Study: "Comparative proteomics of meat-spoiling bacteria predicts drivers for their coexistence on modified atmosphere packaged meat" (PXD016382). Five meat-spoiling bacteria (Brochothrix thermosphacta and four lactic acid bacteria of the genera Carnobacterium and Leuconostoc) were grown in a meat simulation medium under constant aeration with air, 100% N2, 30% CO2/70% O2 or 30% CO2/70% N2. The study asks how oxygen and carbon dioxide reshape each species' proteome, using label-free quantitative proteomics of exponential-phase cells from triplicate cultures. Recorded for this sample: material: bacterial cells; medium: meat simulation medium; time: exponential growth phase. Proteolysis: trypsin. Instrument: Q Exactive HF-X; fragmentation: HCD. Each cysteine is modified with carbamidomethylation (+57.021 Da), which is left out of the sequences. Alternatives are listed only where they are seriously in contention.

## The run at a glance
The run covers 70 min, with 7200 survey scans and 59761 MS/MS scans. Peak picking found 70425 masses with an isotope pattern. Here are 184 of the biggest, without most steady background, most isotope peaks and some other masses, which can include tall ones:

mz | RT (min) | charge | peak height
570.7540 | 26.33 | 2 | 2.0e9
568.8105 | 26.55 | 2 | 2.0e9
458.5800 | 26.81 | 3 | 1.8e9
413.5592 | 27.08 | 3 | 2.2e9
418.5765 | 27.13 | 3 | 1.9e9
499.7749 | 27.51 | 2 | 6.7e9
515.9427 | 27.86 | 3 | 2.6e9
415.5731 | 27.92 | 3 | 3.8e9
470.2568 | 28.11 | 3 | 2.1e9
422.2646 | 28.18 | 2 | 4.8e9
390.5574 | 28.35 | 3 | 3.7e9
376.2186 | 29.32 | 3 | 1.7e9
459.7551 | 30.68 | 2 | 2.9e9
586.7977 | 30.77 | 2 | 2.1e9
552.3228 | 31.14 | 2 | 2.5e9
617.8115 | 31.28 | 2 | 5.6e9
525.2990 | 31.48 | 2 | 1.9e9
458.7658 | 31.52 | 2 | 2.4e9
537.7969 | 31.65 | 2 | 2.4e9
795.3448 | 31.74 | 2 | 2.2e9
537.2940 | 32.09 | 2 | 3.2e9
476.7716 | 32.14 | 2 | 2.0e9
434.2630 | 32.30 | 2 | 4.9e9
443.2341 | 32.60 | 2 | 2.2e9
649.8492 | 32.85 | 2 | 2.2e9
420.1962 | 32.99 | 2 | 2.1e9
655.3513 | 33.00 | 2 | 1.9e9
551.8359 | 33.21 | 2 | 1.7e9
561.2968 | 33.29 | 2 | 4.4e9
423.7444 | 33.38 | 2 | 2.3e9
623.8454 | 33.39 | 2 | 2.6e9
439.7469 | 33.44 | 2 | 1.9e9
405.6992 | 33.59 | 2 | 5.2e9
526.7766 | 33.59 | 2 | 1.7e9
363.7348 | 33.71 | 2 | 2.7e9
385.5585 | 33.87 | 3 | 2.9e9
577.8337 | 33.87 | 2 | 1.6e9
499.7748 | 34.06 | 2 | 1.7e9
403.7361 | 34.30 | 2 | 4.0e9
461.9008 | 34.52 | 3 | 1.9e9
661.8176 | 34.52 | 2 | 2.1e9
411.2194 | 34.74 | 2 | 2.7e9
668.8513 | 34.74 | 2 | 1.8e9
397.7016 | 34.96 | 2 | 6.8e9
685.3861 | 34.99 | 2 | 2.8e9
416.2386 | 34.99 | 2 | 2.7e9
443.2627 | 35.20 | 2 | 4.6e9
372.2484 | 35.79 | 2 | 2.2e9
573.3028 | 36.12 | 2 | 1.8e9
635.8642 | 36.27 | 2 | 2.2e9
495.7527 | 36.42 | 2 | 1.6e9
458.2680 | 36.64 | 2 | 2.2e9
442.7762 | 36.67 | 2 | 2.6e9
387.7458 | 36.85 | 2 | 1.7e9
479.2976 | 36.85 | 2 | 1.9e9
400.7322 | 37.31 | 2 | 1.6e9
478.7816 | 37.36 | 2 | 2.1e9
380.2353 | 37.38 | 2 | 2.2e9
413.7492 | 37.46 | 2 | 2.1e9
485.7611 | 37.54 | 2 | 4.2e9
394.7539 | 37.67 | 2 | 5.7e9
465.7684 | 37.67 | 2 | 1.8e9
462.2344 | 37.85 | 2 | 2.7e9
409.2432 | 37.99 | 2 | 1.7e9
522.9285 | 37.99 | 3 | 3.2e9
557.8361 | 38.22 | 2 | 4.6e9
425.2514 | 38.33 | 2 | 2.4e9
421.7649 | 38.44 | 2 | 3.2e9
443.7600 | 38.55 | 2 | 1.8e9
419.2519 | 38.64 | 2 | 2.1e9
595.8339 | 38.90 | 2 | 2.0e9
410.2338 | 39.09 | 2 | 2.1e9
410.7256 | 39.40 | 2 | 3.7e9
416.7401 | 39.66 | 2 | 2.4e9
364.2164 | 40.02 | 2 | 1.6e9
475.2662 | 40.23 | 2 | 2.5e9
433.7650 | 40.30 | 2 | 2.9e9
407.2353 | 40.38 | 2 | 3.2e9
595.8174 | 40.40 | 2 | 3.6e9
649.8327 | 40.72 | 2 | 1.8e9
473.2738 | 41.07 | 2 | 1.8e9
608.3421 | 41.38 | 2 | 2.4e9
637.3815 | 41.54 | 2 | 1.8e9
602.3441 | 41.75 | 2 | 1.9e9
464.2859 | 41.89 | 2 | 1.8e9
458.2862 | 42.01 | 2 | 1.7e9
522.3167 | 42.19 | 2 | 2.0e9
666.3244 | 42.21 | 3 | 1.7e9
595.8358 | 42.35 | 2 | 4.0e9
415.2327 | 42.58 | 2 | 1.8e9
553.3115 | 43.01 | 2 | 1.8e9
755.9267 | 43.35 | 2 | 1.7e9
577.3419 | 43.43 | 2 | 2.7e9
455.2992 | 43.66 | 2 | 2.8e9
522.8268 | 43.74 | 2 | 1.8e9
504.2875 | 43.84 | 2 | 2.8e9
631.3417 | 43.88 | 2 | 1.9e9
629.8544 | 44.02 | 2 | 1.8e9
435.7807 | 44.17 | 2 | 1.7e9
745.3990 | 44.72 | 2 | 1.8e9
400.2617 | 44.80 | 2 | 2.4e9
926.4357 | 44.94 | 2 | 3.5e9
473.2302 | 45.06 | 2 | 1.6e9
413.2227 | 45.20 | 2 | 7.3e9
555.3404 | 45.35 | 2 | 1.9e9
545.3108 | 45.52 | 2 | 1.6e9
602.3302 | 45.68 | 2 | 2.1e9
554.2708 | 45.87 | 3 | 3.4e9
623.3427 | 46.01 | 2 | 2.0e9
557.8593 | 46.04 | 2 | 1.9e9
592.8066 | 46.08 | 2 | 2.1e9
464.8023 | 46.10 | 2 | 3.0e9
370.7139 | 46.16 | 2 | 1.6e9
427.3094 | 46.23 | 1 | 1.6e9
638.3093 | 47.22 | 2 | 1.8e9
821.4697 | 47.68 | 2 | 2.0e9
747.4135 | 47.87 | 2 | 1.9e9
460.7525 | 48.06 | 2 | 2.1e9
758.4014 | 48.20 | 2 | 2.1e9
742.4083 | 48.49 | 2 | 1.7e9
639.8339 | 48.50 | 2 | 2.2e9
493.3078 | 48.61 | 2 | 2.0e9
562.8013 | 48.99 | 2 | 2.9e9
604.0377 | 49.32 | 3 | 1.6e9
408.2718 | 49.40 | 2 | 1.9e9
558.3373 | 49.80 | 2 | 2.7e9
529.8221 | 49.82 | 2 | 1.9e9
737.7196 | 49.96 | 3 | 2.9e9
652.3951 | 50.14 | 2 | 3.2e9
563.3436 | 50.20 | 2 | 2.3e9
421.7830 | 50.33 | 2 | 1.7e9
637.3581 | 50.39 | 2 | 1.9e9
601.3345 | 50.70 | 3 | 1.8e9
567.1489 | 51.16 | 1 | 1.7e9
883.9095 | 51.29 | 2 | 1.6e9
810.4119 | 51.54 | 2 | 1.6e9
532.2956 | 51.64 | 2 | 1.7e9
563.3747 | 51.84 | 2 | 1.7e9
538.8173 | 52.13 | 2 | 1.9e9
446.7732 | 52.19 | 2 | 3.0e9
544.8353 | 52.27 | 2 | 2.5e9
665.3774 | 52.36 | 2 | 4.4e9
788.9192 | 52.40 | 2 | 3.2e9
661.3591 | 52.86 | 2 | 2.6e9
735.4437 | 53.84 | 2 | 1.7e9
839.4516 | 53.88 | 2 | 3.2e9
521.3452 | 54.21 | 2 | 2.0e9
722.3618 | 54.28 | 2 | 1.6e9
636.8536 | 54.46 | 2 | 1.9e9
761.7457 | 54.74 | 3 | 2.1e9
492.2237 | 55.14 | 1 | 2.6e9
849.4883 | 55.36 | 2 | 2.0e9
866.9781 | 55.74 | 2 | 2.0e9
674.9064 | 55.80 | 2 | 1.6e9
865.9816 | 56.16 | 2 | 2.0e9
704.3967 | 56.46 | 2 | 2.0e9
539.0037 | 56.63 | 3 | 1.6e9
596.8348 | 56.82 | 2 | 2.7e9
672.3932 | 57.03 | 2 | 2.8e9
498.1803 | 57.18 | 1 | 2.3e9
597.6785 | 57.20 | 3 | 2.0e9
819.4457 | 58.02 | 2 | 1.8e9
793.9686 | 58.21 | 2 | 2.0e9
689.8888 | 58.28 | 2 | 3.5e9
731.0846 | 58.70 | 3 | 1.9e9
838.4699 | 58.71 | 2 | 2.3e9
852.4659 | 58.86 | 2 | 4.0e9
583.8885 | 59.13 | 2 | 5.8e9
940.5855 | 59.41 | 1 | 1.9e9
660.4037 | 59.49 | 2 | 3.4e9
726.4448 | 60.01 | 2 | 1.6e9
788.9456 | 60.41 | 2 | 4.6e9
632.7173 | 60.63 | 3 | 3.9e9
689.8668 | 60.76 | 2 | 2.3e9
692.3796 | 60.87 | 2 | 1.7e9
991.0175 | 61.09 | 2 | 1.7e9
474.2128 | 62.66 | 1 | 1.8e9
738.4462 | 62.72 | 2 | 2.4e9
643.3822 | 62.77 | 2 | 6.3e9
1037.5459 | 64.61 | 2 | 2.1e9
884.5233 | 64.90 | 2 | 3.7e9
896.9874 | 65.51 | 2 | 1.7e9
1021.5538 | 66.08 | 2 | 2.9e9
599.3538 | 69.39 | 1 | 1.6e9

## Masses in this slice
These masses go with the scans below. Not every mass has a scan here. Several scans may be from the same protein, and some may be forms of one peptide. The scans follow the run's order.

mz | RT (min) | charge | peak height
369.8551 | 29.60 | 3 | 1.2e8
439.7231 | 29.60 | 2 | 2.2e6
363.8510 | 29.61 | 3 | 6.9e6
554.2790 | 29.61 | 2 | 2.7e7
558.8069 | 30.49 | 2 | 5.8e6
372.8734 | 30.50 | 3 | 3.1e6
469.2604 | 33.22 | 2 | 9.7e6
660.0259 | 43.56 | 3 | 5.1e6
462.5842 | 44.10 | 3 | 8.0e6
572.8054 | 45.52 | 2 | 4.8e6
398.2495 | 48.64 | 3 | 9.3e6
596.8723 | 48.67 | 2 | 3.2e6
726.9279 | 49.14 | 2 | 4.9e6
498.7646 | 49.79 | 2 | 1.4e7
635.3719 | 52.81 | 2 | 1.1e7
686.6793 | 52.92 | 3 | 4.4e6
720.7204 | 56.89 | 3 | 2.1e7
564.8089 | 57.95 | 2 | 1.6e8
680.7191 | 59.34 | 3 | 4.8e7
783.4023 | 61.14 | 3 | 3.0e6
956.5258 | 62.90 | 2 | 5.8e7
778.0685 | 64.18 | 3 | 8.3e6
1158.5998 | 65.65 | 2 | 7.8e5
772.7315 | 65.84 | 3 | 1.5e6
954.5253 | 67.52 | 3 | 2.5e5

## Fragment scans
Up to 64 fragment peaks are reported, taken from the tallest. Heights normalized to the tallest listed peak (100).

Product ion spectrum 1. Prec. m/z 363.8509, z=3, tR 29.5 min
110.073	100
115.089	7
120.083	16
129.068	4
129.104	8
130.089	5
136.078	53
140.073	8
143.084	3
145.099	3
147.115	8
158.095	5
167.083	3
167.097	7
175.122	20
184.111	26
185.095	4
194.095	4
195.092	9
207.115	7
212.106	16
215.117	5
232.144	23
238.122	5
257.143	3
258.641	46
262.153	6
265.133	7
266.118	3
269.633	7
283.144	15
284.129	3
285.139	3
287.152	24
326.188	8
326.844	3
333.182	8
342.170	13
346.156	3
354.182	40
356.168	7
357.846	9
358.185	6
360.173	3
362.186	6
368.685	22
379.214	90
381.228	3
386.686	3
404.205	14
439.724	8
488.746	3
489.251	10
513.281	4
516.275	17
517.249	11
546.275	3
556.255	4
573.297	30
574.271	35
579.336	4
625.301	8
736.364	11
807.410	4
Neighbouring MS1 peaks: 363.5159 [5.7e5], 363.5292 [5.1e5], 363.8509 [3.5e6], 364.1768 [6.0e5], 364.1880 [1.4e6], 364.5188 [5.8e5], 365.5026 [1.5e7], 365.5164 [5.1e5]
Fragment annotation: 175.122: y1+ +R | 232.144: y2+ +G | 379.214: y3+ +F | 516.275: y4+ +H | 258.641: y4++ | 573.297: y5+ +G | 287.152: y5++ | 736.364: y6+ +Y | 368.685: y6++ | 404.205: y7++ +A | 439.724: y8++ +A | 212.106: b2+ +QT[Dehydrated] | 283.144: b3+ +A | 354.182: b4+ +A | 517.249: b5+ +Y | 574.271: b6+ +G | 356.168: b7++ +H | 158.095: y1-NH3+ | 215.117: y2-NH3+ | 362.186: y3-NH3+ | 360.173: y6-NH3++ | 194.095: b2-H2O+ | 265.133: b3-H2O+ | 266.118: b3-NH3+ | 556.255: b6-H2O+ | 184.111: a2+ | 326.188: a4+ | 489.251: a5+ | 546.275: a6+ | 357.846: prec-H2O+++ | 115.089: int. AA-CO | 143.084: int. AA | 167.097: int. GH-CO | 195.092: int. GH | 257.143: int. HF-CO | 285.139: int. HF | 110.073: Imm-H | 120.083: Imm-F | 136.078: Imm-Y
Peptide candidates:
- QT[Dehydrated]AAYGHFGR, probability 90%
Source protein: S-adenosylmethionine synthase (metK, A0A1D2LKG8)

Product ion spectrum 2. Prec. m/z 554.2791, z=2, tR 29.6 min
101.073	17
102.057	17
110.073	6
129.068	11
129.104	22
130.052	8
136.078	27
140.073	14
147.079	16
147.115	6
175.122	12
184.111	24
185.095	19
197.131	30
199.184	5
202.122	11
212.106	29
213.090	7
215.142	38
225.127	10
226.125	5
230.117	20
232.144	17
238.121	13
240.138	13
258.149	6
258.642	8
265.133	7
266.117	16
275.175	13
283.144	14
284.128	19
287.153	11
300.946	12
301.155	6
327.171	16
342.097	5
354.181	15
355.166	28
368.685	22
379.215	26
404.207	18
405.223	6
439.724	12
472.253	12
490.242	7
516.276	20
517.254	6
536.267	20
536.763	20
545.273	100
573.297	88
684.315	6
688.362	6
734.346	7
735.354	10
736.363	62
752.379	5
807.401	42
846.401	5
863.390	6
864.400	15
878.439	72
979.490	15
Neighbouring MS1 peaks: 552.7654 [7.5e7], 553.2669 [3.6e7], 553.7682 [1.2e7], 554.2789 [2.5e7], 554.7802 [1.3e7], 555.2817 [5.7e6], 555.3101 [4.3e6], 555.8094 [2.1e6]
Against scan 1, the neutral mass is about 18.01 Da heavier. Recurring here: that scan's y3+, y4+, y5+, y5++, y6+, y6++, y7++ and y8++. Shifted by that mass: scan 1's b2+ to 230.117, b3+ to 301.155.
Fragment annotation: 175.122: y1+ +R | 232.144: y2+ +G | 379.215: y3+ +F | 516.276: y4+ +H | 573.297: y5+ +G | 287.153: y5++ | 736.363: y6+ +Y | 368.685: y6++ | 807.401: y7+ +A | 404.207: y7++ | 878.439: y8+ +A | 439.724: y8++ | 979.490: y9+ +T | 230.117: b2+ +QT | 301.155: b3+ +A | 212.106: b2-H2O+ | 213.090: b2-NH3+ | 283.144: b3-H2O+ | 284.128: b3-NH3+ | 354.181: b4-H2O+ | 355.166: b4-NH3+ | 101.073: a1+ | 202.122: a2+ | 545.273: prec-H2O++ | 110.073: Imm-H | 136.078: Imm-Y
Peptide candidates:
- QTAAYGHFGR, probability 99%
Source protein: S-adenosylmethionine synthase (metK, A0A1D2LKG8)

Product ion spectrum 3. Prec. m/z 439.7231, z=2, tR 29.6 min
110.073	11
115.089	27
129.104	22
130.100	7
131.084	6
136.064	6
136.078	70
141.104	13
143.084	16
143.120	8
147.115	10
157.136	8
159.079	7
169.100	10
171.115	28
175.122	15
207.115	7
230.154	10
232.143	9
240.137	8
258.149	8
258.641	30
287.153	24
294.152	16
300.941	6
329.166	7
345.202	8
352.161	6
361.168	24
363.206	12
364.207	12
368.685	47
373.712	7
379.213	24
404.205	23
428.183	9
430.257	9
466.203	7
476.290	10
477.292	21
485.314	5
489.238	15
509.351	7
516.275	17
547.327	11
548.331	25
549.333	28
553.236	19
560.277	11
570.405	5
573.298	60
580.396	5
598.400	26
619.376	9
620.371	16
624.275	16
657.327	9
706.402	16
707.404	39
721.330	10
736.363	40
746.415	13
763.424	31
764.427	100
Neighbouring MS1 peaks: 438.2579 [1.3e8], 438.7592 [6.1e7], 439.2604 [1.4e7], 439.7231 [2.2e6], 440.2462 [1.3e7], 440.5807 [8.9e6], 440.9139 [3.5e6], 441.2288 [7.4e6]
Compared with scan 2, this peptide measures about 229.11 Da lighter. Recurring here: that scan's y2+, y3+, y4+, y5+, y5++, y6+, y6++ and y7++.
Fragment annotation: 175.122: y1+ +R | 232.143: y2+ +G | 379.213: y3+ +F | 516.275: y4+ +H | 258.641: y4++ | 573.298: y5+ +G | 287.153: y5++ | 736.363: y6+ +Y | 368.685: y6++ | 404.205: y7++ +A | 143.084: b2+ +AA | 115.089: a2+ | 110.073: Imm-H | 136.078: Imm-Y
Peptide candidates:
- AAYGHFGR, probability 99%
Source protein: S-adenosylmethionine synthase (metK, A0A1D2LKG8)

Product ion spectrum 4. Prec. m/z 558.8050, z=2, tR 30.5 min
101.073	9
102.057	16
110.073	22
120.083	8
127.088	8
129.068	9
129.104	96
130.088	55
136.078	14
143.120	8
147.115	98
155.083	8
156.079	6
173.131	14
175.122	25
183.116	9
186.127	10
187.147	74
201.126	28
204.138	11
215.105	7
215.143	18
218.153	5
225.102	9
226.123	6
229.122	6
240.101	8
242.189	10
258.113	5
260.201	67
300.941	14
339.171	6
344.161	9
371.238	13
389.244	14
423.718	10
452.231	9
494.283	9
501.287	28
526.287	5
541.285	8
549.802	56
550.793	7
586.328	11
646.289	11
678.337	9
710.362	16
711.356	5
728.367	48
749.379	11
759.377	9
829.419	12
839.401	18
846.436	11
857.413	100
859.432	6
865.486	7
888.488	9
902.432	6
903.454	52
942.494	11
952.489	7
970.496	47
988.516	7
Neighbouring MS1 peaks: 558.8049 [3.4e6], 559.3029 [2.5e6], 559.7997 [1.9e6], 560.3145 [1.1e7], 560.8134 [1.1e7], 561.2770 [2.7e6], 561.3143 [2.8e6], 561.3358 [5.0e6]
Fragment annotation: 147.115: y1+ +K | 260.201: y2+ +L | 389.244: y3+ +E | 888.488: y7+ | 494.283: y8++ +V | 229.122: b2+ +EV | 728.367: b6+ | 857.413: b7+ +E | 970.496: b8+ +L | 129.104: y1-H2O+ | 130.088: y1-NH3+ | 242.189: y2-H2O+ | 371.238: y3-H2O+ | 710.362: b6-H2O+ | 839.401: b7-H2O+ | 952.489: b8-H2O+ | 102.057: a1+ | 201.126: a2+ | 829.419: a7+ | 549.802: prec-H2O++ | 215.105: int. VD
Peptide candidates:
- EVERVDELK, probability 99%
Source protein: D-3-phosphoglycerate dehydrogenase (BTBSAS_20202, A0A2X0RND6)

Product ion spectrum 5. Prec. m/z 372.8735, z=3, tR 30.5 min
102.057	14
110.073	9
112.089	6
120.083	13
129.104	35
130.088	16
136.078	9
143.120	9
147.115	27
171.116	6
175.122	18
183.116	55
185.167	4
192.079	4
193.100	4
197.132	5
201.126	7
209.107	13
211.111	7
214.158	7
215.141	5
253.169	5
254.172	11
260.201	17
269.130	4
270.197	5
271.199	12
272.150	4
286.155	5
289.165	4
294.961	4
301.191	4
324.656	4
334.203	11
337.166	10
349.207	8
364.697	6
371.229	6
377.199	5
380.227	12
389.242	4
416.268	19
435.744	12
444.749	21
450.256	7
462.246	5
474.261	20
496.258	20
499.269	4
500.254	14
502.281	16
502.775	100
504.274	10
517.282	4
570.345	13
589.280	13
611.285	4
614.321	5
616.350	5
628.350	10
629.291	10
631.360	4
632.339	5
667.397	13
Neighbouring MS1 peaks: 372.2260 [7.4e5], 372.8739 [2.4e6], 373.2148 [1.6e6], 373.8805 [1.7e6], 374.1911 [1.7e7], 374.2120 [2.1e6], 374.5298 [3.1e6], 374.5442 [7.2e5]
Same neutral mass as scan 4, in a different charge state and at about the same time. Recurring here: scan 4's y1+, y2+ and y3+.
Fragment annotation: 147.115: y1+ +K | 260.201: y2+ +L | 389.242: y3+ +E | 504.274: y4+ +D | 380.227: y6++ +RV | 444.749: y7++ +E | 129.104: y1-H2O+ | 130.088: y1-NH3+ | 435.744: y7-H2O++ | 211.111: b2-H2O+ | 496.258: b4-H2O+ | 102.057: a1+ | 201.126: a2+ | 500.254: int. ERVD | 112.089: Imm-R-NH3
Peptide candidates:
- EVERVDELK, probability 99%
Source protein: D-3-phosphoglycerate dehydrogenase (BTBSAS_20202, A0A2X0RND6)

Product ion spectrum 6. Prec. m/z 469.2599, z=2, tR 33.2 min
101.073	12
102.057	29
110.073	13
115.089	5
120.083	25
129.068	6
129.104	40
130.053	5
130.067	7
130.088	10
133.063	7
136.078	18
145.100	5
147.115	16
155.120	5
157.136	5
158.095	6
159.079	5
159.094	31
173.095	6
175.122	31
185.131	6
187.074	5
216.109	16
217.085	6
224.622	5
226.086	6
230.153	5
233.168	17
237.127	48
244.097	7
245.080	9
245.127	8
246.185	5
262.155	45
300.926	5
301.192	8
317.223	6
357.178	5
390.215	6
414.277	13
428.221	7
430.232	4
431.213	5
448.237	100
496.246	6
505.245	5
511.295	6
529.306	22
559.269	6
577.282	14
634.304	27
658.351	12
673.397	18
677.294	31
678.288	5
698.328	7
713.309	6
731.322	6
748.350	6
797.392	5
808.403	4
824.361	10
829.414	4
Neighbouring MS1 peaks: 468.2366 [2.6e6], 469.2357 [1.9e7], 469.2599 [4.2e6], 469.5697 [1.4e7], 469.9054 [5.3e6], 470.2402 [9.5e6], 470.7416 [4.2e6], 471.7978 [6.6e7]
Fragment annotation: 147.115: y1+ +K | 246.185: y2+ +V | 317.223: y3+ +A | 673.397: y6+ +NEI | 130.088: y1-NH3+ | 237.127: a2+ | 136.078: Imm-Y
Peptide candidates:
- TYNEIAVK, probability 90%
Source protein: D-3-phosphoglycerate dehydrogenase (BTBSAS_20202, A0A2X0RND6)

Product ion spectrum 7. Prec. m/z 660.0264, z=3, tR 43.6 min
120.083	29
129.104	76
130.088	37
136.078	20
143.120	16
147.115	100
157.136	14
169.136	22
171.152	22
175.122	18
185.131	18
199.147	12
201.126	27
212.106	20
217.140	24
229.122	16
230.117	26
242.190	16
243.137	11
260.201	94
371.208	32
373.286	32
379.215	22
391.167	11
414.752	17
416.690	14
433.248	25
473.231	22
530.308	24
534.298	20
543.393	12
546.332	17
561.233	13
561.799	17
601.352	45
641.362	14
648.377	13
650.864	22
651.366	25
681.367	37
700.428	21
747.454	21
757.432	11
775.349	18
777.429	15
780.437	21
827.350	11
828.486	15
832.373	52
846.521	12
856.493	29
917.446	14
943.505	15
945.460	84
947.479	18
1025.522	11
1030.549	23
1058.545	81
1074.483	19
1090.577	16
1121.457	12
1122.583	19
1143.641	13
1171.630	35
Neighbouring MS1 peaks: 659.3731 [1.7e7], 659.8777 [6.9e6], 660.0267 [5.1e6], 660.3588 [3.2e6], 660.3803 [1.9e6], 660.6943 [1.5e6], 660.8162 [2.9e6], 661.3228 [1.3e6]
Fragment annotation: 147.115: y1+ +K | 681.367: y6+ | 780.437: y7+ +V | 1025.522: y9+ +NM | 1122.583: y10+ +P | 185.131: b2+ +IA | 379.215: b7++ | 856.493: b8+ +V | 534.298: b10++ +PN | 129.104: y1-H2O+ | 130.088: y1-NH3+ | 157.136: a2+ | 120.083: Imm-F
Peptide candidates:
- IAIAHHNVPNMVGQFTTK, probability 90%
Source protein: D-3-phosphoglycerate dehydrogenase (BTBSAS_20202, A0A2X0RND6)
Probable second peptide in the scan: RVDMSGEGIILK (2+), giving 260.201: y2+ | 371.208: b3+ | 373.286: y3+ | 543.393: y5+ | 775.349: b7+ | 832.373: b8+ | 945.460: b9+ | 1058.545: b10+ | 1171.630: b11+

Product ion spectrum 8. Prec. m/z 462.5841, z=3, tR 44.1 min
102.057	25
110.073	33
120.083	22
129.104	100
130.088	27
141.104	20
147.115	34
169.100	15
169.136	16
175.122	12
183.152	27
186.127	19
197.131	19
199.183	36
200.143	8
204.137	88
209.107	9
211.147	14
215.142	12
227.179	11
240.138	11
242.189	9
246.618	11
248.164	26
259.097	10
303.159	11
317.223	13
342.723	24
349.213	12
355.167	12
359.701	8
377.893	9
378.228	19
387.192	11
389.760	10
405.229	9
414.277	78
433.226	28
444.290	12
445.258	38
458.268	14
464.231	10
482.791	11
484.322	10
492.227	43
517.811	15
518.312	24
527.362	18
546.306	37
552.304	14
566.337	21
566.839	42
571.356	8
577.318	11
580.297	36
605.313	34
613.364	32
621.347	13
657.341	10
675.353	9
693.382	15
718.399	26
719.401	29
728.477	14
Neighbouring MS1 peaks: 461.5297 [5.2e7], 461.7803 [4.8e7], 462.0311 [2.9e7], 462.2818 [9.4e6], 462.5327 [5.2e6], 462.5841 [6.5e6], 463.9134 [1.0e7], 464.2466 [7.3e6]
Fragment annotation: 175.122: y1+ +R | 445.258: y4+ +GNV | 546.306: y5+ +T | 675.353: y6+ +E | 657.341: y6-H2O+ | 433.226: b4-H2O+ | 580.297: b5-H2O+ | 693.382: b6-H2O+ | 102.057: a1+ | 215.142: a2+ | 110.073: Imm-H | 120.083: Imm-F
Peptide candidates:
- ELAHFLETGNVR, probability 90%
Source protein: D-3-phosphoglycerate dehydrogenase (BTBSAS_20202, A0A2X0RND6)

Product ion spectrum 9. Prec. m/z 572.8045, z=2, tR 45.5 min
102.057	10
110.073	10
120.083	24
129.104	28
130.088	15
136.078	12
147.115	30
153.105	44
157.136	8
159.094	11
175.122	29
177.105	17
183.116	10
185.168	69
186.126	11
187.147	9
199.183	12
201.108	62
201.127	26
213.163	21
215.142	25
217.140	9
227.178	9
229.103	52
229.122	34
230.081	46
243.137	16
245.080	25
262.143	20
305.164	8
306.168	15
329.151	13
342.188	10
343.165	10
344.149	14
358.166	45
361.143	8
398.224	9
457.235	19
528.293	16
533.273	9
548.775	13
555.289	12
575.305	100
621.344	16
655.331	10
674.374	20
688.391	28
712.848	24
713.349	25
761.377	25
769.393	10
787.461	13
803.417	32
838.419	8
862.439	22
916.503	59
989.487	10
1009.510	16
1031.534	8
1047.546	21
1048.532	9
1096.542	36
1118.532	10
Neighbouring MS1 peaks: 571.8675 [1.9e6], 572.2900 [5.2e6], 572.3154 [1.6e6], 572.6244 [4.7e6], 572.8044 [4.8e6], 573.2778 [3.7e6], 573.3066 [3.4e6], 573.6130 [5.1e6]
Fragment annotation: 147.115: y1+ +K | 674.374: y6+ | 803.417: y7+ +E | 916.503: y8+ +I | 1047.546: y9+ +M | 229.103: b2+ +PM | 342.188: b3+ +I | 129.104: y1-H2O+ | 130.088: y1-NH3+ | 201.108: a2+ | 102.057: Imm-E | 159.094: Imm-W
Peptide candidates:
- PMIEGANWVK, probability 99%
Source protein: D-3-phosphoglycerate dehydrogenase (BTBSAS_20202, A0A2X0RND6)

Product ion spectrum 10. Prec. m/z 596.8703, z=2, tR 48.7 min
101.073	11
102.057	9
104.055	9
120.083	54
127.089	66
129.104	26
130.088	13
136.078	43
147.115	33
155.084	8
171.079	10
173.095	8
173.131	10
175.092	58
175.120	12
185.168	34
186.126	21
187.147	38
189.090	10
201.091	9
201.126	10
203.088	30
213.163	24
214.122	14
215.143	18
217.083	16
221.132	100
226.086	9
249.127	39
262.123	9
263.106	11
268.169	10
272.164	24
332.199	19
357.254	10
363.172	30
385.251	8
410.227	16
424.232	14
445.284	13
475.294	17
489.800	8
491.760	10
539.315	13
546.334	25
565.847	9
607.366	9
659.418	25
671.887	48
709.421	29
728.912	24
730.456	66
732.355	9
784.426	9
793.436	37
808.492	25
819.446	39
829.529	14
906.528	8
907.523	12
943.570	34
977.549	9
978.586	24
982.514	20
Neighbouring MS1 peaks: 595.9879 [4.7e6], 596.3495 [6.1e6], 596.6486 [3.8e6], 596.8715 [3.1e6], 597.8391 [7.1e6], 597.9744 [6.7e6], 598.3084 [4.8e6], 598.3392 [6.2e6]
Fragment annotation: 175.120: y1+ +R | 539.315: y5+ | 709.421: y7+ +GL | 808.492: y8+ +V | 978.586: y10+ +GI | 489.800: y10++ | 546.334: y11++ +L | 215.143: b2+ +TL | 272.164: b3+ +G | 385.251: b4+ +I | 943.570: b10-H2O+ | 187.147: a2+ | 357.254: a4+
Peptide candidates:
- TLGIVGLGHIGR, probability 99%
Source protein: D-3-phosphoglycerate dehydrogenase (BTBSAS_20202, A0A2X0RND6)

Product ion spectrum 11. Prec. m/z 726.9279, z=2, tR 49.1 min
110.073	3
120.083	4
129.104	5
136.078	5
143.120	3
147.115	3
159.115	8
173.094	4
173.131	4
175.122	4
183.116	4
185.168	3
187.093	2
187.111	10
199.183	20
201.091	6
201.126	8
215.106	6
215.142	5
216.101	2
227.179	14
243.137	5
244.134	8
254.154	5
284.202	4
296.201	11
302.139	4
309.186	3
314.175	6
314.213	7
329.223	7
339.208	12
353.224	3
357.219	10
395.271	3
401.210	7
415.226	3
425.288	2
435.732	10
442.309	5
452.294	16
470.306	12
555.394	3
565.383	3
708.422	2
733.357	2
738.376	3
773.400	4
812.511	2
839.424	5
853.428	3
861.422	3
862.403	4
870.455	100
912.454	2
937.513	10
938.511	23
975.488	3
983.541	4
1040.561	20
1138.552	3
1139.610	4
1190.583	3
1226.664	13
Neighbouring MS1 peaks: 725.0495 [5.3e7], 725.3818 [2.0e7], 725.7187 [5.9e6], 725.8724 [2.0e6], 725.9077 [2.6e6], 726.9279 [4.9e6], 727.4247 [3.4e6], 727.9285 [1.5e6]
Fragment annotation: 175.122: y1+ +R | 773.400: y7+ | 870.455: y8+ +P | 435.732: y8++ | 983.541: y9+ +I | 1040.561: y10+ +G | 1226.664: y12+ +SV | 227.179: b2+ +LI | 314.213: b3+ +S | 470.306: b5+ +VG | 853.428: y8-NH3+ | 296.201: b3-H2O+ | 395.271: b4-H2O+ | 452.294: b5-H2O+ | 565.383: b6-H2O+ | 199.183: a2+ | 442.309: a5+ | 159.115: int. SV-CO | 173.131: int. IS-CO | 183.116: int. IS-H2O | 187.111: int. SV | 201.126: int. IS | 215.142: int. EI-CO | 243.137: int. EI | 244.134: int. SVG | 357.219: int. ISVG
Peptide candidates:
- LISVGIPGQEINGR, probability 90%
Source protein: Putative transcriptional regulator/sugar kinase, ROK familly (BTBSAS_50114, A0A1D2LPF9)

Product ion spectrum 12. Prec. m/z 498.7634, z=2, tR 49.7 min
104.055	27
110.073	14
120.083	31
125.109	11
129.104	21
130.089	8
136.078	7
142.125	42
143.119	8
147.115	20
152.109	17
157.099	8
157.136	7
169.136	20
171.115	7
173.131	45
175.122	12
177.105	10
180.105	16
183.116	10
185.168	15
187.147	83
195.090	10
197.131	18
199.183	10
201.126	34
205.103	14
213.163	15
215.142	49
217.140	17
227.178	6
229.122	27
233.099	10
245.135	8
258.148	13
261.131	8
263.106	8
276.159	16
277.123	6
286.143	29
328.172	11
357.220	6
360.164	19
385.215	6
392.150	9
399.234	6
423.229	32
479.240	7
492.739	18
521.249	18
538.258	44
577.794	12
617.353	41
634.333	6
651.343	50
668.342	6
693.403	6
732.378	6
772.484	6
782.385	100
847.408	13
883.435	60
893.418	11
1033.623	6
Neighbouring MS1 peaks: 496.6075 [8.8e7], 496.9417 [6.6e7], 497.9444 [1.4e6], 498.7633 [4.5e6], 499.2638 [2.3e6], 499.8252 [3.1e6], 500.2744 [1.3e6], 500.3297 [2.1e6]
Fragment annotation: 147.115: y1+ +K | 276.159: y2+ +E | 423.229: y3+ +F | 538.258: y4+ +D | 651.343: y5+ +I | 782.385: y6+ +M | 883.435: y7+ +T | 215.142: b2+ +LT | 129.104: y1-H2O+ | 130.089: y1-NH3+ | 258.148: y2-H2O+ | 197.131: b2-H2O+ | 328.172: b3-H2O+ | 187.147: a2+ | 201.126: int. ID-CO | 205.103: int. TM-CO | 217.140: int. MI-CO | 229.122: int. ID | 233.099: int. TM | 245.135: int. MI | 263.106: int. DF | 277.123: int. FE | 360.164: int. MID | 392.150: int. DFE | 104.055: Imm-M | 120.083: Imm-F
Peptide candidates:
- LTMIDFEK, probability 99%
Source protein: Putative transcriptional regulator/sugar kinase, ROK familly (BTBSAS_50114, A0A1D2LPF9)

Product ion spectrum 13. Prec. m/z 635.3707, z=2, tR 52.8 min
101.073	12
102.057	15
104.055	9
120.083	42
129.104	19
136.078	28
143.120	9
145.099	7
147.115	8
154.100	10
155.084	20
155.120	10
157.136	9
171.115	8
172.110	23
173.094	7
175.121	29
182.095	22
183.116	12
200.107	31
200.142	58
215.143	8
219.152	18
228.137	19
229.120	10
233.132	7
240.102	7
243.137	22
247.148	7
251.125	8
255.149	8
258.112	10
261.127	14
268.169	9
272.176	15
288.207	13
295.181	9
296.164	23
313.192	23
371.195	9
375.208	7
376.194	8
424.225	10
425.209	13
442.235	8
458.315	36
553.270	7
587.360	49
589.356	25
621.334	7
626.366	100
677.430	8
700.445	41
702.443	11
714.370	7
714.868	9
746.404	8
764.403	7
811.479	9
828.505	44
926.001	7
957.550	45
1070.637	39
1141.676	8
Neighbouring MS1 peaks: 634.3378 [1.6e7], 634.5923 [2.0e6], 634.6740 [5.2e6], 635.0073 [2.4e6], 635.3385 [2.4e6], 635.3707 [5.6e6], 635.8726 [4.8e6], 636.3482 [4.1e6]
Fragment annotation: 175.121: y1+ +R | 288.207: y2+ +I | 458.315: y4+ +GI | 587.360: y5+ +E | 700.445: y6+ +I | 828.505: y7+ +Q | 957.550: y8+ +E | 1070.637: y9+ +L | 1141.676: y10+ +A | 200.107: b2+ +QA | 313.192: b3+ +L | 442.235: b4+ +E | 811.479: y7-NH3+ | 182.095: b2-H2O+ | 295.181: b3-H2O+ | 296.164: b3-NH3+ | 424.225: b4-H2O+ | 425.209: b4-NH3+ | 553.270: b5-NH3+ | 101.073: a1+ | 172.110: a2+ | 626.366: prec-H2O++ | 143.120: int. GI-CO | 171.115: int. GI | 215.143: int. LE-CO | 240.102: int. EQ-H2O | 243.137: int. LE | 258.112: int. EQ | 371.195: int. LEQ | 102.057: Imm-E
Peptide candidates:
- QALEQIEGIIR, probability 99%
Source protein: D-3-phosphoglycerate dehydrogenase (BTBSAS_20202, A0A2X0RND6)

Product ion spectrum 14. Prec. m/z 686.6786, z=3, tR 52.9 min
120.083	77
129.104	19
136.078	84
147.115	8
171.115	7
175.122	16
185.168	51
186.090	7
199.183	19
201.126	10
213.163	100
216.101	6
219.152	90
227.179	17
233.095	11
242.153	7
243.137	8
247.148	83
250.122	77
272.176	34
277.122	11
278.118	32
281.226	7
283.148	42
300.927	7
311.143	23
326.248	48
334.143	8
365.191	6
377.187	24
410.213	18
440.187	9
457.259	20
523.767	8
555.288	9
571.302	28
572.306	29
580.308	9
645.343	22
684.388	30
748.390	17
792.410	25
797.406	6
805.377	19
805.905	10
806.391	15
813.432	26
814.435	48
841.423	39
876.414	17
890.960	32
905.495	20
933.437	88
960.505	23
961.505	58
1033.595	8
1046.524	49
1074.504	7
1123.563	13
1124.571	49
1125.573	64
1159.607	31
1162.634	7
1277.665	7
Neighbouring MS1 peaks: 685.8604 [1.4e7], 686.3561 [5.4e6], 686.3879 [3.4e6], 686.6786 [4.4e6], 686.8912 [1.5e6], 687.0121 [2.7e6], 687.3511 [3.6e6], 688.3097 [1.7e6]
Fragment annotation: 175.122: y1+ +R | 645.343: y6+ | 792.410: y7+ +F | 905.495: y8+ +L | 1033.595: y9+ +K | 1162.634: y10+ +E | 1277.665: y11+ +D | 748.390: y13++ +FA | 805.905: y14++ +D | 841.423: y15++ +A | 890.960: y16++ +V | 278.118: b2+ +NY | 377.187: b3+ +V | 250.122: a2+ | 334.143: int. ADF | 120.083: Imm-F | 136.078: Imm-Y
Peptide candidates:
- NYVADFADEKLFGQEGVR, probability 99%
Source protein: D-3-phosphoglycerate dehydrogenase (BTBSAS_20202, A0A2X0RND6)
Probable second peptide in the scan: VFYFELNGQPR (2+), giving 247.148: b2+ | 272.176: y2+ | 410.213: b3+ | 457.259: y4+ | 571.302: y5+ | 684.388: y6+ | 813.432: y7+ | 960.505: y8+ | 1123.563: y9+

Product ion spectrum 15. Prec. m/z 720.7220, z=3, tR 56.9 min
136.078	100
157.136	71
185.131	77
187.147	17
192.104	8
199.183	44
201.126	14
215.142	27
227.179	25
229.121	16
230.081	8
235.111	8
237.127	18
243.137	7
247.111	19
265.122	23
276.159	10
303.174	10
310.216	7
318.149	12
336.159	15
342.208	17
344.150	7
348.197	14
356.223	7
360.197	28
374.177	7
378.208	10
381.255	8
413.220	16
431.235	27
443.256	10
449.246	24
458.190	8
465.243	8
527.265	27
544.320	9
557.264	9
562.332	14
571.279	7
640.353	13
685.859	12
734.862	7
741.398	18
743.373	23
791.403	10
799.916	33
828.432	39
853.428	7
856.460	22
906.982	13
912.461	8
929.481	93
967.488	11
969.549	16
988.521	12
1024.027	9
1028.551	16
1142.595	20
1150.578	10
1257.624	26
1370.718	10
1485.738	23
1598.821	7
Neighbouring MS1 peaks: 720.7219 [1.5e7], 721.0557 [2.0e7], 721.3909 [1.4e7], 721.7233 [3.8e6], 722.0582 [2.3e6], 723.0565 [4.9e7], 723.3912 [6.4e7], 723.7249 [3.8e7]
Fragment annotation: 276.159: y2+ +EK | 413.220: y3+ +H | 527.265: y4+ +N | 640.353: y5+ +I | 741.398: y6+ +T | 828.432: y7+ +S | 929.481: y8+ +T | 465.243: y8++ | 1028.551: y9+ +V | 1142.595: y10+ +N | 1257.624: y11+ +D | 1370.718: y12+ +L | 685.859: y12++ | 1485.738: y13+ +D | 743.373: y13++ | 1598.821: y14+ +I | 799.916: y14++ | 856.460: y15++ +L | 906.982: y16++ +T | 988.521: y17++ +Y | 1024.027: y18++ +A | 185.131: b2+ +IA | 348.197: b3+ +Y | 449.246: b4+ +T | 562.332: b5+ +L | 912.461: y8-NH3+ | 734.862: y13-NH3++ | 791.403: y14-NH3++ | 431.235: b4-H2O+ | 544.320: b5-H2O+ | 157.136: a2+ | 187.147: int. TL-CO | 199.183: int. LI-CO | 201.126: int. VT | 215.142: int. TL | 227.179: int. LI | 229.121: int. ID | 230.081: int. DN | 235.111: int. AY | 237.127: int. YT-CO | 247.111: int. YT-H2O | 265.122: int. YT | 318.149: int. AYT-H2O | 336.159: int. AYT | 342.208: int. LID | 344.150: int. DLD | 360.197: int. YTL-H2O | 378.208: int. YTL | 443.256: int. TLID | 136.078: Imm-Y
Peptide candidates:
- IAYTLIDLDNVTSTINHEK, probability 99%
Source protein: D-3-phosphoglycerate dehydrogenase (BTBSAS_20202, A0A2X0RND6)

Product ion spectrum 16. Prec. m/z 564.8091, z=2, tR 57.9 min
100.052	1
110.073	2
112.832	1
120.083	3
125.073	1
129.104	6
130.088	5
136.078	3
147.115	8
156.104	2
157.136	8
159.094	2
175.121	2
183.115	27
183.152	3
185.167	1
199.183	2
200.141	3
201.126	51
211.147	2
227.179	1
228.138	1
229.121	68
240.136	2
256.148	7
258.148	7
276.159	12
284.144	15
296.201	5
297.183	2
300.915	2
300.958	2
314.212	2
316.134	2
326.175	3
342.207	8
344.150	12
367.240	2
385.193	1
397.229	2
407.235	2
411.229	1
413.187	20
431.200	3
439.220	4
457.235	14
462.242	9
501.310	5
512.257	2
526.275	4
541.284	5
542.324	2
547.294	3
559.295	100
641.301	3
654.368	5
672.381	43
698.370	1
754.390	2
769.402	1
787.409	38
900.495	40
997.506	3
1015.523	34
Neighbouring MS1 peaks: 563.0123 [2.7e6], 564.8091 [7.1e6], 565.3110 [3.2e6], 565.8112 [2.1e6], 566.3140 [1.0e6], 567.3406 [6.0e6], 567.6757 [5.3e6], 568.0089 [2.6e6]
Fragment annotation: 147.115: y1+ +K | 276.159: y2+ +E | 462.242: y3+ +W | 559.295: y4+ +P | 672.381: y5+ +L | 787.409: y6+ +D | 900.495: y7+ +L | 1015.523: y8+ +D | 229.121: b2+ +LD | 342.207: b3+ +L | 457.235: b4+ +D | 129.104: y1-H2O+ | 130.088: y1-NH3+ | 258.148: y2-H2O+ | 541.284: y4-H2O+ | 654.368: y5-H2O+ | 769.402: y6-H2O+ | 997.506: y8-H2O+ | 439.220: b4-H2O+ | 201.126: a2+ | 314.212: a3+ | 183.152: int. LP-CO | 211.147: int. LP | 256.148: int. PW-CO | 284.144: int. PW | 316.134: int. WE | 326.175: int. DLP | 344.150: int. DLD | 397.229: int. LPW | 413.187: int. PWE | 512.257: int. DLPW | 526.275: int. LPWE | 159.094: Imm-W
Peptide candidates:
- LDLDLPWEK, probability 99%
Source protein: S-adenosylmethionine synthase (metK, A0A1D2LKG8)

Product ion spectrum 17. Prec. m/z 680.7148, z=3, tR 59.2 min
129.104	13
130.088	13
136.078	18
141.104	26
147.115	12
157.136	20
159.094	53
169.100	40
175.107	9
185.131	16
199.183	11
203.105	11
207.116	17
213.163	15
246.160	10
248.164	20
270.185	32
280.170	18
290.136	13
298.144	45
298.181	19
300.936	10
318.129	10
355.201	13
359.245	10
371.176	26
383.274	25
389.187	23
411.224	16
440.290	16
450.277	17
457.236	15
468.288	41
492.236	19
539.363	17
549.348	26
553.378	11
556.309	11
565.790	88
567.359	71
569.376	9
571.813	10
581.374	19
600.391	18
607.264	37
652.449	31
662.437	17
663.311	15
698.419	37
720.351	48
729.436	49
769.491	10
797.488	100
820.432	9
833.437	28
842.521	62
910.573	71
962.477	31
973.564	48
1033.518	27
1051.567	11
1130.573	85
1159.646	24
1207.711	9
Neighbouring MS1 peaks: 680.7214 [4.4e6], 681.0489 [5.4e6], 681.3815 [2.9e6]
Fragment annotation: 147.115: y1+ +K | 248.164: y2+ +T | 492.236: y4+ +DE | 607.264: y5+ +D | 720.351: y6+ +L | 833.437: y7+ +L | 962.477: y8+ +E | 1033.518: y9+ +A | 1130.573: y10+ +P | 565.790: y10++ | 569.376: b5+ | 698.419: b6+ +E | 797.488: b7+ +V | 910.573: b8+ +I | 1207.711: b11+ +PAE | 129.104: y1-H2O+ | 130.088: y1-NH3+ | 769.491: a7+ | 298.144: int. PAE | 457.236: int. VIDE
Peptide candidates:
- KLVIDEVIPAELLDDETK, probability 90%
Source protein: S-adenosylmethionine synthase (metK, A0A1D2LKG8)

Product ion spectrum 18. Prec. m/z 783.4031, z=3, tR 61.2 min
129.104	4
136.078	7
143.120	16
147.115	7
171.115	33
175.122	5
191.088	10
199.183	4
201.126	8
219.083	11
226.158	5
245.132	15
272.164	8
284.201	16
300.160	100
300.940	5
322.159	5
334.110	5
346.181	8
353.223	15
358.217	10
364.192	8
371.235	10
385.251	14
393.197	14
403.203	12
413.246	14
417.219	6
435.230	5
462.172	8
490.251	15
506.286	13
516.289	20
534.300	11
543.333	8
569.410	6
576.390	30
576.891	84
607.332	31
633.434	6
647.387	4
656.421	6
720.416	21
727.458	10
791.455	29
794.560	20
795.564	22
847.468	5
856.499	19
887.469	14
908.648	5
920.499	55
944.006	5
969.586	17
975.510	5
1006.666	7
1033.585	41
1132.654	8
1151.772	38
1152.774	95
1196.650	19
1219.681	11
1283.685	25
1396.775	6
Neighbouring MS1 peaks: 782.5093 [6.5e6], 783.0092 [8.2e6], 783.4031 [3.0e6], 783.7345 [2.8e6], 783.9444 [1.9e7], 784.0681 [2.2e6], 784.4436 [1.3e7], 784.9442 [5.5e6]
Fragment annotation: 175.122: y1+ +R | 393.197: y3+ +M[Oxidation]A | 490.251: y4+ +P | 975.510: y8+ | 887.469: y16++ | 944.006: y17++ +I | 219.083: b2+ +M[Oxidation]A | 334.110: b3+ +D | 462.172: b4+ +Q | 191.088: a2+
Peptide candidates:
- M[Oxidation]ADQISDAILDAILEKDPM[Oxidation]AR, probability 90%
Source protein: S-adenosylmethionine synthase (metK, A0A1D2LKG8)
Probable second peptide in the scan: AVLSYIEAITLAM[Oxidation]R (2+), giving 171.115: b2+ | 284.201: b3+ | 322.159: y2+ | 371.235: b4+ | 506.286: y4+ | 534.300: b5+ | 607.332: y5+ | 647.387: b6+ | 720.416: y6+ | 791.455: y7+ | 847.468: b8+ | 920.499: y8+ | 1033.585: y9+ | 1196.650: y10+ | 1283.685: y11+ | 1396.775: y12+

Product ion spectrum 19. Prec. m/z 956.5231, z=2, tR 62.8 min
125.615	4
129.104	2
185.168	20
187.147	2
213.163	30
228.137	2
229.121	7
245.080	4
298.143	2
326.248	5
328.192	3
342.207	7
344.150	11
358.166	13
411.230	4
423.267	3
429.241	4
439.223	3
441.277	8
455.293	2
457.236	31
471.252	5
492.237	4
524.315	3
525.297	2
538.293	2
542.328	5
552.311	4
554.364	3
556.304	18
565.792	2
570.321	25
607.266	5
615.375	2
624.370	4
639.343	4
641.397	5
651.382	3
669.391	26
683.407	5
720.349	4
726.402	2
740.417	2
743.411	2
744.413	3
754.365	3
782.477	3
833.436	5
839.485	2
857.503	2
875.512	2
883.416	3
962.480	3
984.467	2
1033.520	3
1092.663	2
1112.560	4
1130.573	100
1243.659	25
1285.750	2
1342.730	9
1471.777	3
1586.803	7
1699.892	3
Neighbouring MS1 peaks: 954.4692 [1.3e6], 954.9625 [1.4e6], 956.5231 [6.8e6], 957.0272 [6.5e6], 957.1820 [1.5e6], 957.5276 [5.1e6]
Compared with scan 17, this peptide measures about 128.09 Da lighter. The peaks in common include scan 17's y4+, y5+, y6+, y7+, y8+, y9+, y10+ and y10++. Moved by the same mass: that scan's b5+ to 441.277 (b4+ here), b6+ to 570.321 (b5+ here), b7+ to 669.391 (b6+ here), b8+ to 782.477 (b7+ here).
Fragment annotation: 492.237: y4+ | 607.266: y5+ +D | 720.349: y6+ +L | 833.436: y7+ +L | 962.480: y8+ +E | 1033.520: y9+ +A | 1130.573: y10+ +P | 565.792: y10++ | 1243.659: y11+ +I | 1342.730: y12+ +V | 1471.777: y13+ +E | 1586.803: y14+ +D | 1699.892: y15+ +I | 213.163: b2+ +LV | 326.248: b3+ +I | 441.277: b4+ +D | 570.321: b5+ +E | 669.391: b6+ +V | 782.477: b7+ +I | 129.104: y1-H2O+ | 1112.560: y10-H2O+ | 423.267: b4-H2O+ | 552.311: b5-H2O+ | 651.382: b6-H2O+ | 185.168: a2+ | 542.328: a5+ | 641.397: a6+ | 229.121: int. ID | 245.080: int. DE | 298.143: int. PAE | 328.192: int. VID | 342.207: int. EVI | 344.150: int. DEV | 358.166: int. IDE | 411.230: int. IPAE | 457.236: int. VIDE | 471.252: int. ELLD | 524.315: int. PAELL | 639.343: int. PAELLD
Peptide candidates:
- LVIDEVIPAELLDDETK, probability 99%
Source protein: S-adenosylmethionine synthase (metK, A0A1D2LKG8)

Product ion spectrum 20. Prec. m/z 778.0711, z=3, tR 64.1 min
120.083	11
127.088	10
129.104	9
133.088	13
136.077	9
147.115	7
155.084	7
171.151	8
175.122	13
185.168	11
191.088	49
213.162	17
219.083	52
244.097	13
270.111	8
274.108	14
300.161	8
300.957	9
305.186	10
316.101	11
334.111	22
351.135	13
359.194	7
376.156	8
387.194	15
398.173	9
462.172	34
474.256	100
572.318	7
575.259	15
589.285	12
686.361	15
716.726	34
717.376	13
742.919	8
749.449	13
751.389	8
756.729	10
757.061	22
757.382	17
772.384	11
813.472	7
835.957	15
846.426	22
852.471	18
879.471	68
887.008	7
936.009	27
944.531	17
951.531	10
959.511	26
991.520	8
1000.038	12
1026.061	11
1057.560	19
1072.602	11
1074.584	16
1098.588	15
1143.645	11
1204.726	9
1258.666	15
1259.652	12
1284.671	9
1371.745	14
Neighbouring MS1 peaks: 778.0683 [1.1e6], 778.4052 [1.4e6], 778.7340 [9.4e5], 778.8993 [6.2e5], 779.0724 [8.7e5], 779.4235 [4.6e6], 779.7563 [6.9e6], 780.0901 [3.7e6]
Relative to scan 18, the neutral mass is about 16.00 Da lighter. The peaks in common include scan 18's b2+, b3+, b4+ and y1+. Shifted by that mass, divided by the ion's charge: scan 18's y4+ to 474.256, y8+ to 959.511, y16++ to 879.471, y17++ to 936.009.
Fragment annotation: 175.122: y1+ +R | 474.256: y4+ +PMA | 589.285: y5+ +D | 717.376: y6+ +K | 359.194: y6++ | 846.426: y7+ +E | 959.511: y8+ +L | 1072.602: y9+ +I | 1143.645: y10+ +A | 572.318: y10++ | 1258.666: y11+ +D | 1371.745: y12+ +L | 742.919: y13++ +I | 835.957: y15++ +DA | 879.471: y16++ +S | 936.009: y17++ +I | 1000.038: y18++ +Q | 1057.560: y19++ +D | 219.083: b2+ +M[Oxidation]A | 334.111: b3+ +D | 462.172: b4+ +Q | 575.259: b5+ +I | 991.520: y18-NH3++ | 155.084: b2-CH4SO+ | 270.111: b3-CH4SO+ | 316.101: b3-H2O+ | 398.173: b4-CH4SO+ | 191.088: a2+ | 756.729: prec-CH4SO+++ | 772.384: prec-NH3+++ | 244.097: int. DQ | 274.108: int. SDA | 300.161: int. DAI | 387.194: int. ISDA | 757.061: prec-CH4SO+++ 13C
Peptide candidates:
- M[Oxidation]ADQISDAILDAILEKDPMAR, probability 99%
Source protein: S-adenosylmethionine synthase (metK, A0A1D2LKG8)

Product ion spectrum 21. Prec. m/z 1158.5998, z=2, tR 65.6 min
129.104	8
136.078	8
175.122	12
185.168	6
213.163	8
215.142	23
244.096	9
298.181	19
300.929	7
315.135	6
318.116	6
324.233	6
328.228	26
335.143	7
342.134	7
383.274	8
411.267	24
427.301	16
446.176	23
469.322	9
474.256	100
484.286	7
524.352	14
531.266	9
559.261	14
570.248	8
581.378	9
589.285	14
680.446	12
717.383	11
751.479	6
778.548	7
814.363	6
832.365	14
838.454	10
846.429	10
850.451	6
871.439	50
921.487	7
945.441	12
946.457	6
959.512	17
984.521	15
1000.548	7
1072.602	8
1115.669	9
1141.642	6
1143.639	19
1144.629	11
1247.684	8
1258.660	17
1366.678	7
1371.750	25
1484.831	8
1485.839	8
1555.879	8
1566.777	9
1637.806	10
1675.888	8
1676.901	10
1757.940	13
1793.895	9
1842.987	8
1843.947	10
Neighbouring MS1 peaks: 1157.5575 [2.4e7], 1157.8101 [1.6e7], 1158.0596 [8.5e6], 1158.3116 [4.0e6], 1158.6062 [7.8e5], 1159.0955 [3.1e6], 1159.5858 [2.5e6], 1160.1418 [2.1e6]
Compared with scan 20, the neutral mass is about 16.01 Da lighter. The peaks in common include that scan's y5+, y6+, y7+, y8+, y9+, y10+, y11+ and y12+. Shifted by that mass: scan 20's b4+ to 446.176, b5+ to 559.261.
Fragment annotation: 175.122: y1+ +R | 474.256: y4+ +PMA | 589.285: y5+ +D | 717.383: y6+ +K | 846.429: y7+ +E | 959.512: y8+ +L | 1072.602: y9+ +I | 1143.639: y10+ +A | 1258.660: y11+ +D | 1371.750: y12+ +L | 1484.831: y13+ +I | 1555.879: y14+ +A | 1757.940: y16+ +SD | 318.116: b3+ +MAD | 446.176: b4+ +Q | 559.261: b5+ +I | 832.365: b8+ +SDA | 945.441: b9+ +I | 814.363: b8-H2O+ | 531.266: a5+ | 244.096: int. DQ | 315.135: int. ADQ | 1485.839: y13+ 13C
Peptide candidates:
- MADQISDAILDAILEKDPMAR, probability 99%
Source protein: S-adenosylmethionine synthase (metK, A0A1D2LKG8)
Probable second peptide in the scan: SPLLIGVAAESNMLASDAM[Oxidation]AVIK (2+), giving 298.181: b3+ | 411.267: b4+ | 524.352: b5+ | 581.378: b6+ | 680.446: b7+ | 751.479: b8+ | 850.451: y8+ | 921.487: y9+ | 1566.777: y15+ | 1637.806: y16+ | 1793.895: y18+

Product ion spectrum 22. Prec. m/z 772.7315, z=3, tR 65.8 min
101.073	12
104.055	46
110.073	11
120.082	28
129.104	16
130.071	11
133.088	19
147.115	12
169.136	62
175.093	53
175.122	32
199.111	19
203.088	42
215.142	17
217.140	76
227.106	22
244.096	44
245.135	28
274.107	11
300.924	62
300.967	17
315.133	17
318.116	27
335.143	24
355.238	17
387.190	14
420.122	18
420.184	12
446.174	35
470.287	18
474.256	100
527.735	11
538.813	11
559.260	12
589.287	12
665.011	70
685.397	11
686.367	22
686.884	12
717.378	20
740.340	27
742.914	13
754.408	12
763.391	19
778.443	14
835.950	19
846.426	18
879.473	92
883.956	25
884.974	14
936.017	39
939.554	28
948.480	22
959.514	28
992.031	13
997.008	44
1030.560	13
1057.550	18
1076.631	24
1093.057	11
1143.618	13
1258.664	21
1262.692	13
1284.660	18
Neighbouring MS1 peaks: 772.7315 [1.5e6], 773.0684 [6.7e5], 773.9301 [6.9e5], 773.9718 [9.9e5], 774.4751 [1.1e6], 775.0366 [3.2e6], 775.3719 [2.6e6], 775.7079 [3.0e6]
The same neutral mass as scan 21, at another charge and at about the same time. Recurring here: that scan's y1+, y4+, y5+, y6+, y7+, y8+, y10+ and y11+.
Fragment annotation: 175.122: y1+ +R | 474.256: y4+ +PMA | 589.287: y5+ +D | 717.378: y6+ +K | 846.426: y7+ +E | 959.514: y8+ +L | 1143.618: y10+ +AI | 1258.664: y11+ +D | 686.367: y12++ +L | 742.914: y13++ +I | 778.443: y14++ +A | 835.950: y15++ +D | 879.473: y16++ +S | 936.017: y17++ +I | 1057.550: y19++ +DQ | 1093.057: y20++ +A | 203.088: b2+ +MA | 318.116: b3+ +D | 446.174: b4+ +Q | 559.260: b5+ +I | 175.093: a2+ | 244.096: int. DQ | 274.107: int. SDA | 315.133: int. ADQ | 387.190: int. ISDA | 101.073: Imm-Q | 104.055: Imm-M
Peptide candidates:
- MADQISDAILDAILEKDPMAR, probability 90%
Source protein: S-adenosylmethionine synthase (metK, A0A1D2LKG8)

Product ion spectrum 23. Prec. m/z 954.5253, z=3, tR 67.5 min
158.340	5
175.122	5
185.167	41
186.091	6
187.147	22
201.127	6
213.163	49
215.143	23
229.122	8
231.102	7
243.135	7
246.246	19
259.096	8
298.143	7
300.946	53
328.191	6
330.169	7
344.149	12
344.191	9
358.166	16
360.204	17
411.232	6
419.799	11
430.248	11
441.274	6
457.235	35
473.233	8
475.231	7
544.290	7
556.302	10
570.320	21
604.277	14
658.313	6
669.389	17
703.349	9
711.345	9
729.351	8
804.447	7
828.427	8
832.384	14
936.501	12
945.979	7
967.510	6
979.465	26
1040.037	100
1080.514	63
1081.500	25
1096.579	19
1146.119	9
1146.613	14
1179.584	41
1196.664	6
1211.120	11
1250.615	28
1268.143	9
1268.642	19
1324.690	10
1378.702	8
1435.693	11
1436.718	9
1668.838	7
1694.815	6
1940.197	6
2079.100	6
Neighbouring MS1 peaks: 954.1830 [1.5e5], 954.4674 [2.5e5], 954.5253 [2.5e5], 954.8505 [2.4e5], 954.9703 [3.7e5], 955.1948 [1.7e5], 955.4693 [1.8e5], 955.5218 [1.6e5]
Fragment annotation: 175.122: y1+ +R | 430.248: y4+ +PTG | 544.290: y5+ +N | 804.447: y7+ +FI | 967.510: y8+ +Y | 1196.664: y10+ +TK | 1668.838: y14+ | 2079.100: y18+ | 1040.037: y18++ | 1096.579: y19++ +I | 1146.119: y20++ +V | 1268.143: y22++ +DE | 1324.690: y23++ +I | 213.163: b2+ +LV | 441.274: b4+ +ID | 570.320: b5+ +E | 669.389: b6+ +V | 185.167: a2+ | 298.143: int. PAE | 328.191: int. VID | 344.149: int. DEV | 358.166: int. IDE | 411.232: int. IPAE | 457.235: int. VIDE | 1146.613: y20++ 13C | 1268.642: y22++ 13C
Peptide candidates:
- LVIDEVIPAELLDDETKYFINPTGR as its M+1 isotope, probability 99%
Source protein: S-adenosylmethionine synthase (metK, A0A1D2LKG8)

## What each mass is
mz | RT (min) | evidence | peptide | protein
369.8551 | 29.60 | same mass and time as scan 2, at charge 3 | QTAAYGHFGR | metK
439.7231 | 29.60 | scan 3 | AAYGHFGR | metK
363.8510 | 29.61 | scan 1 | QT[Dehydrated]AAYGHFGR | metK
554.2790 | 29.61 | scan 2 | QTAAYGHFGR | metK
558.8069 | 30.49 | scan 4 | EVERVDELK | D-3-phosphoglycerate dehydrogenase (A0A2X0RND6)
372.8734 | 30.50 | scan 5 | EVERVDELK | D-3-phosphoglycerate dehydrogenase (A0A2X0RND6)
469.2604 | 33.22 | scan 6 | TYNEIAVK | D-3-phosphoglycerate dehydrogenase (A0A2X0RND6)
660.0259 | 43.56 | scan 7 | IAIAHHNVPNMVGQFTTK | D-3-phosphoglycerate dehydrogenase (A0A2X0RND6)
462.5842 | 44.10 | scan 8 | ELAHFLETGNVR | D-3-phosphoglycerate dehydrogenase (A0A2X0RND6)
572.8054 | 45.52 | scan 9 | PMIEGANWVK | D-3-phosphoglycerate dehydrogenase (A0A2X0RND6)
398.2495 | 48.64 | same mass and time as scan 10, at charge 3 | TLGIVGLGHIGR | D-3-phosphoglycerate dehydrogenase (A0A2X0RND6)
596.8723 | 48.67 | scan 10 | TLGIVGLGHIGR | D-3-phosphoglycerate dehydrogenase (A0A2X0RND6)
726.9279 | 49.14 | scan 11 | LISVGIPGQEINGR | Putative transcriptional regulator/sugar kinase, ROK familly (A0A1D2LPF9)
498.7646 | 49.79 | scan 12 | LTMIDFEK | Putative transcriptional regulator/sugar kinase, ROK familly (A0A1D2LPF9)
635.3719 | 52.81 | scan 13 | QALEQIEGIIR | D-3-phosphoglycerate dehydrogenase (A0A2X0RND6)
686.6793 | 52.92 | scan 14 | NYVADFADEKLFGQEGVR | D-3-phosphoglycerate dehydrogenase (A0A2X0RND6)
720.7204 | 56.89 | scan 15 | IAYTLIDLDNVTSTINHEK | D-3-phosphoglycerate dehydrogenase (A0A2X0RND6)
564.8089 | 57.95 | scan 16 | LDLDLPWEK | metK
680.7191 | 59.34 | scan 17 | KLVIDEVIPAELLDDETK | metK
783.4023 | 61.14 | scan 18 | M[Oxidation]ADQISDAILDAILEKDPM[Oxidation]AR | metK
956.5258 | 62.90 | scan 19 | LVIDEVIPAELLDDETK | metK
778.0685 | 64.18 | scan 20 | M[Oxidation]ADQISDAILDAILEKDPMAR | metK
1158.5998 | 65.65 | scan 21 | MADQISDAILDAILEKDPMAR | metK
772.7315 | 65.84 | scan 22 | MADQISDAILDAILEKDPMAR | metK
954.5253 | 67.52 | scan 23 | LVIDEVIPAELLDDETKYFINPTGR as its M+1 isotope | metK

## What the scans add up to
- Scans 1, 2, 3, 16, 17, 18, 19, 20, 21, 22 and 23: 7 peptides of S-adenosylmethionine synthase (metK, A0A1D2LKG8). These scans cover residues 21-41, 219-244 and 368-386 of its 398 residues.
- Scans 4, 5, 6, 7, 8, 9, 10, 13, 14 and 15: 9 peptides of D-3-phosphoglycerate dehydrogenase (BTBSAS_20202, A0A2X0RND6). These scans cover residues 9-16, 103-112, 139-150, 181-189, 251-268, 291-302, 320-337, 356-374 and 377-387 of its 395 residues.
- Scans 11 and 12: 2 peptides of Putative transcriptional regulator/sugar kinase, ROK familly (BTBSAS_50114, A0A1D2LPF9). These scans cover residues 139-160 of its 339 residues.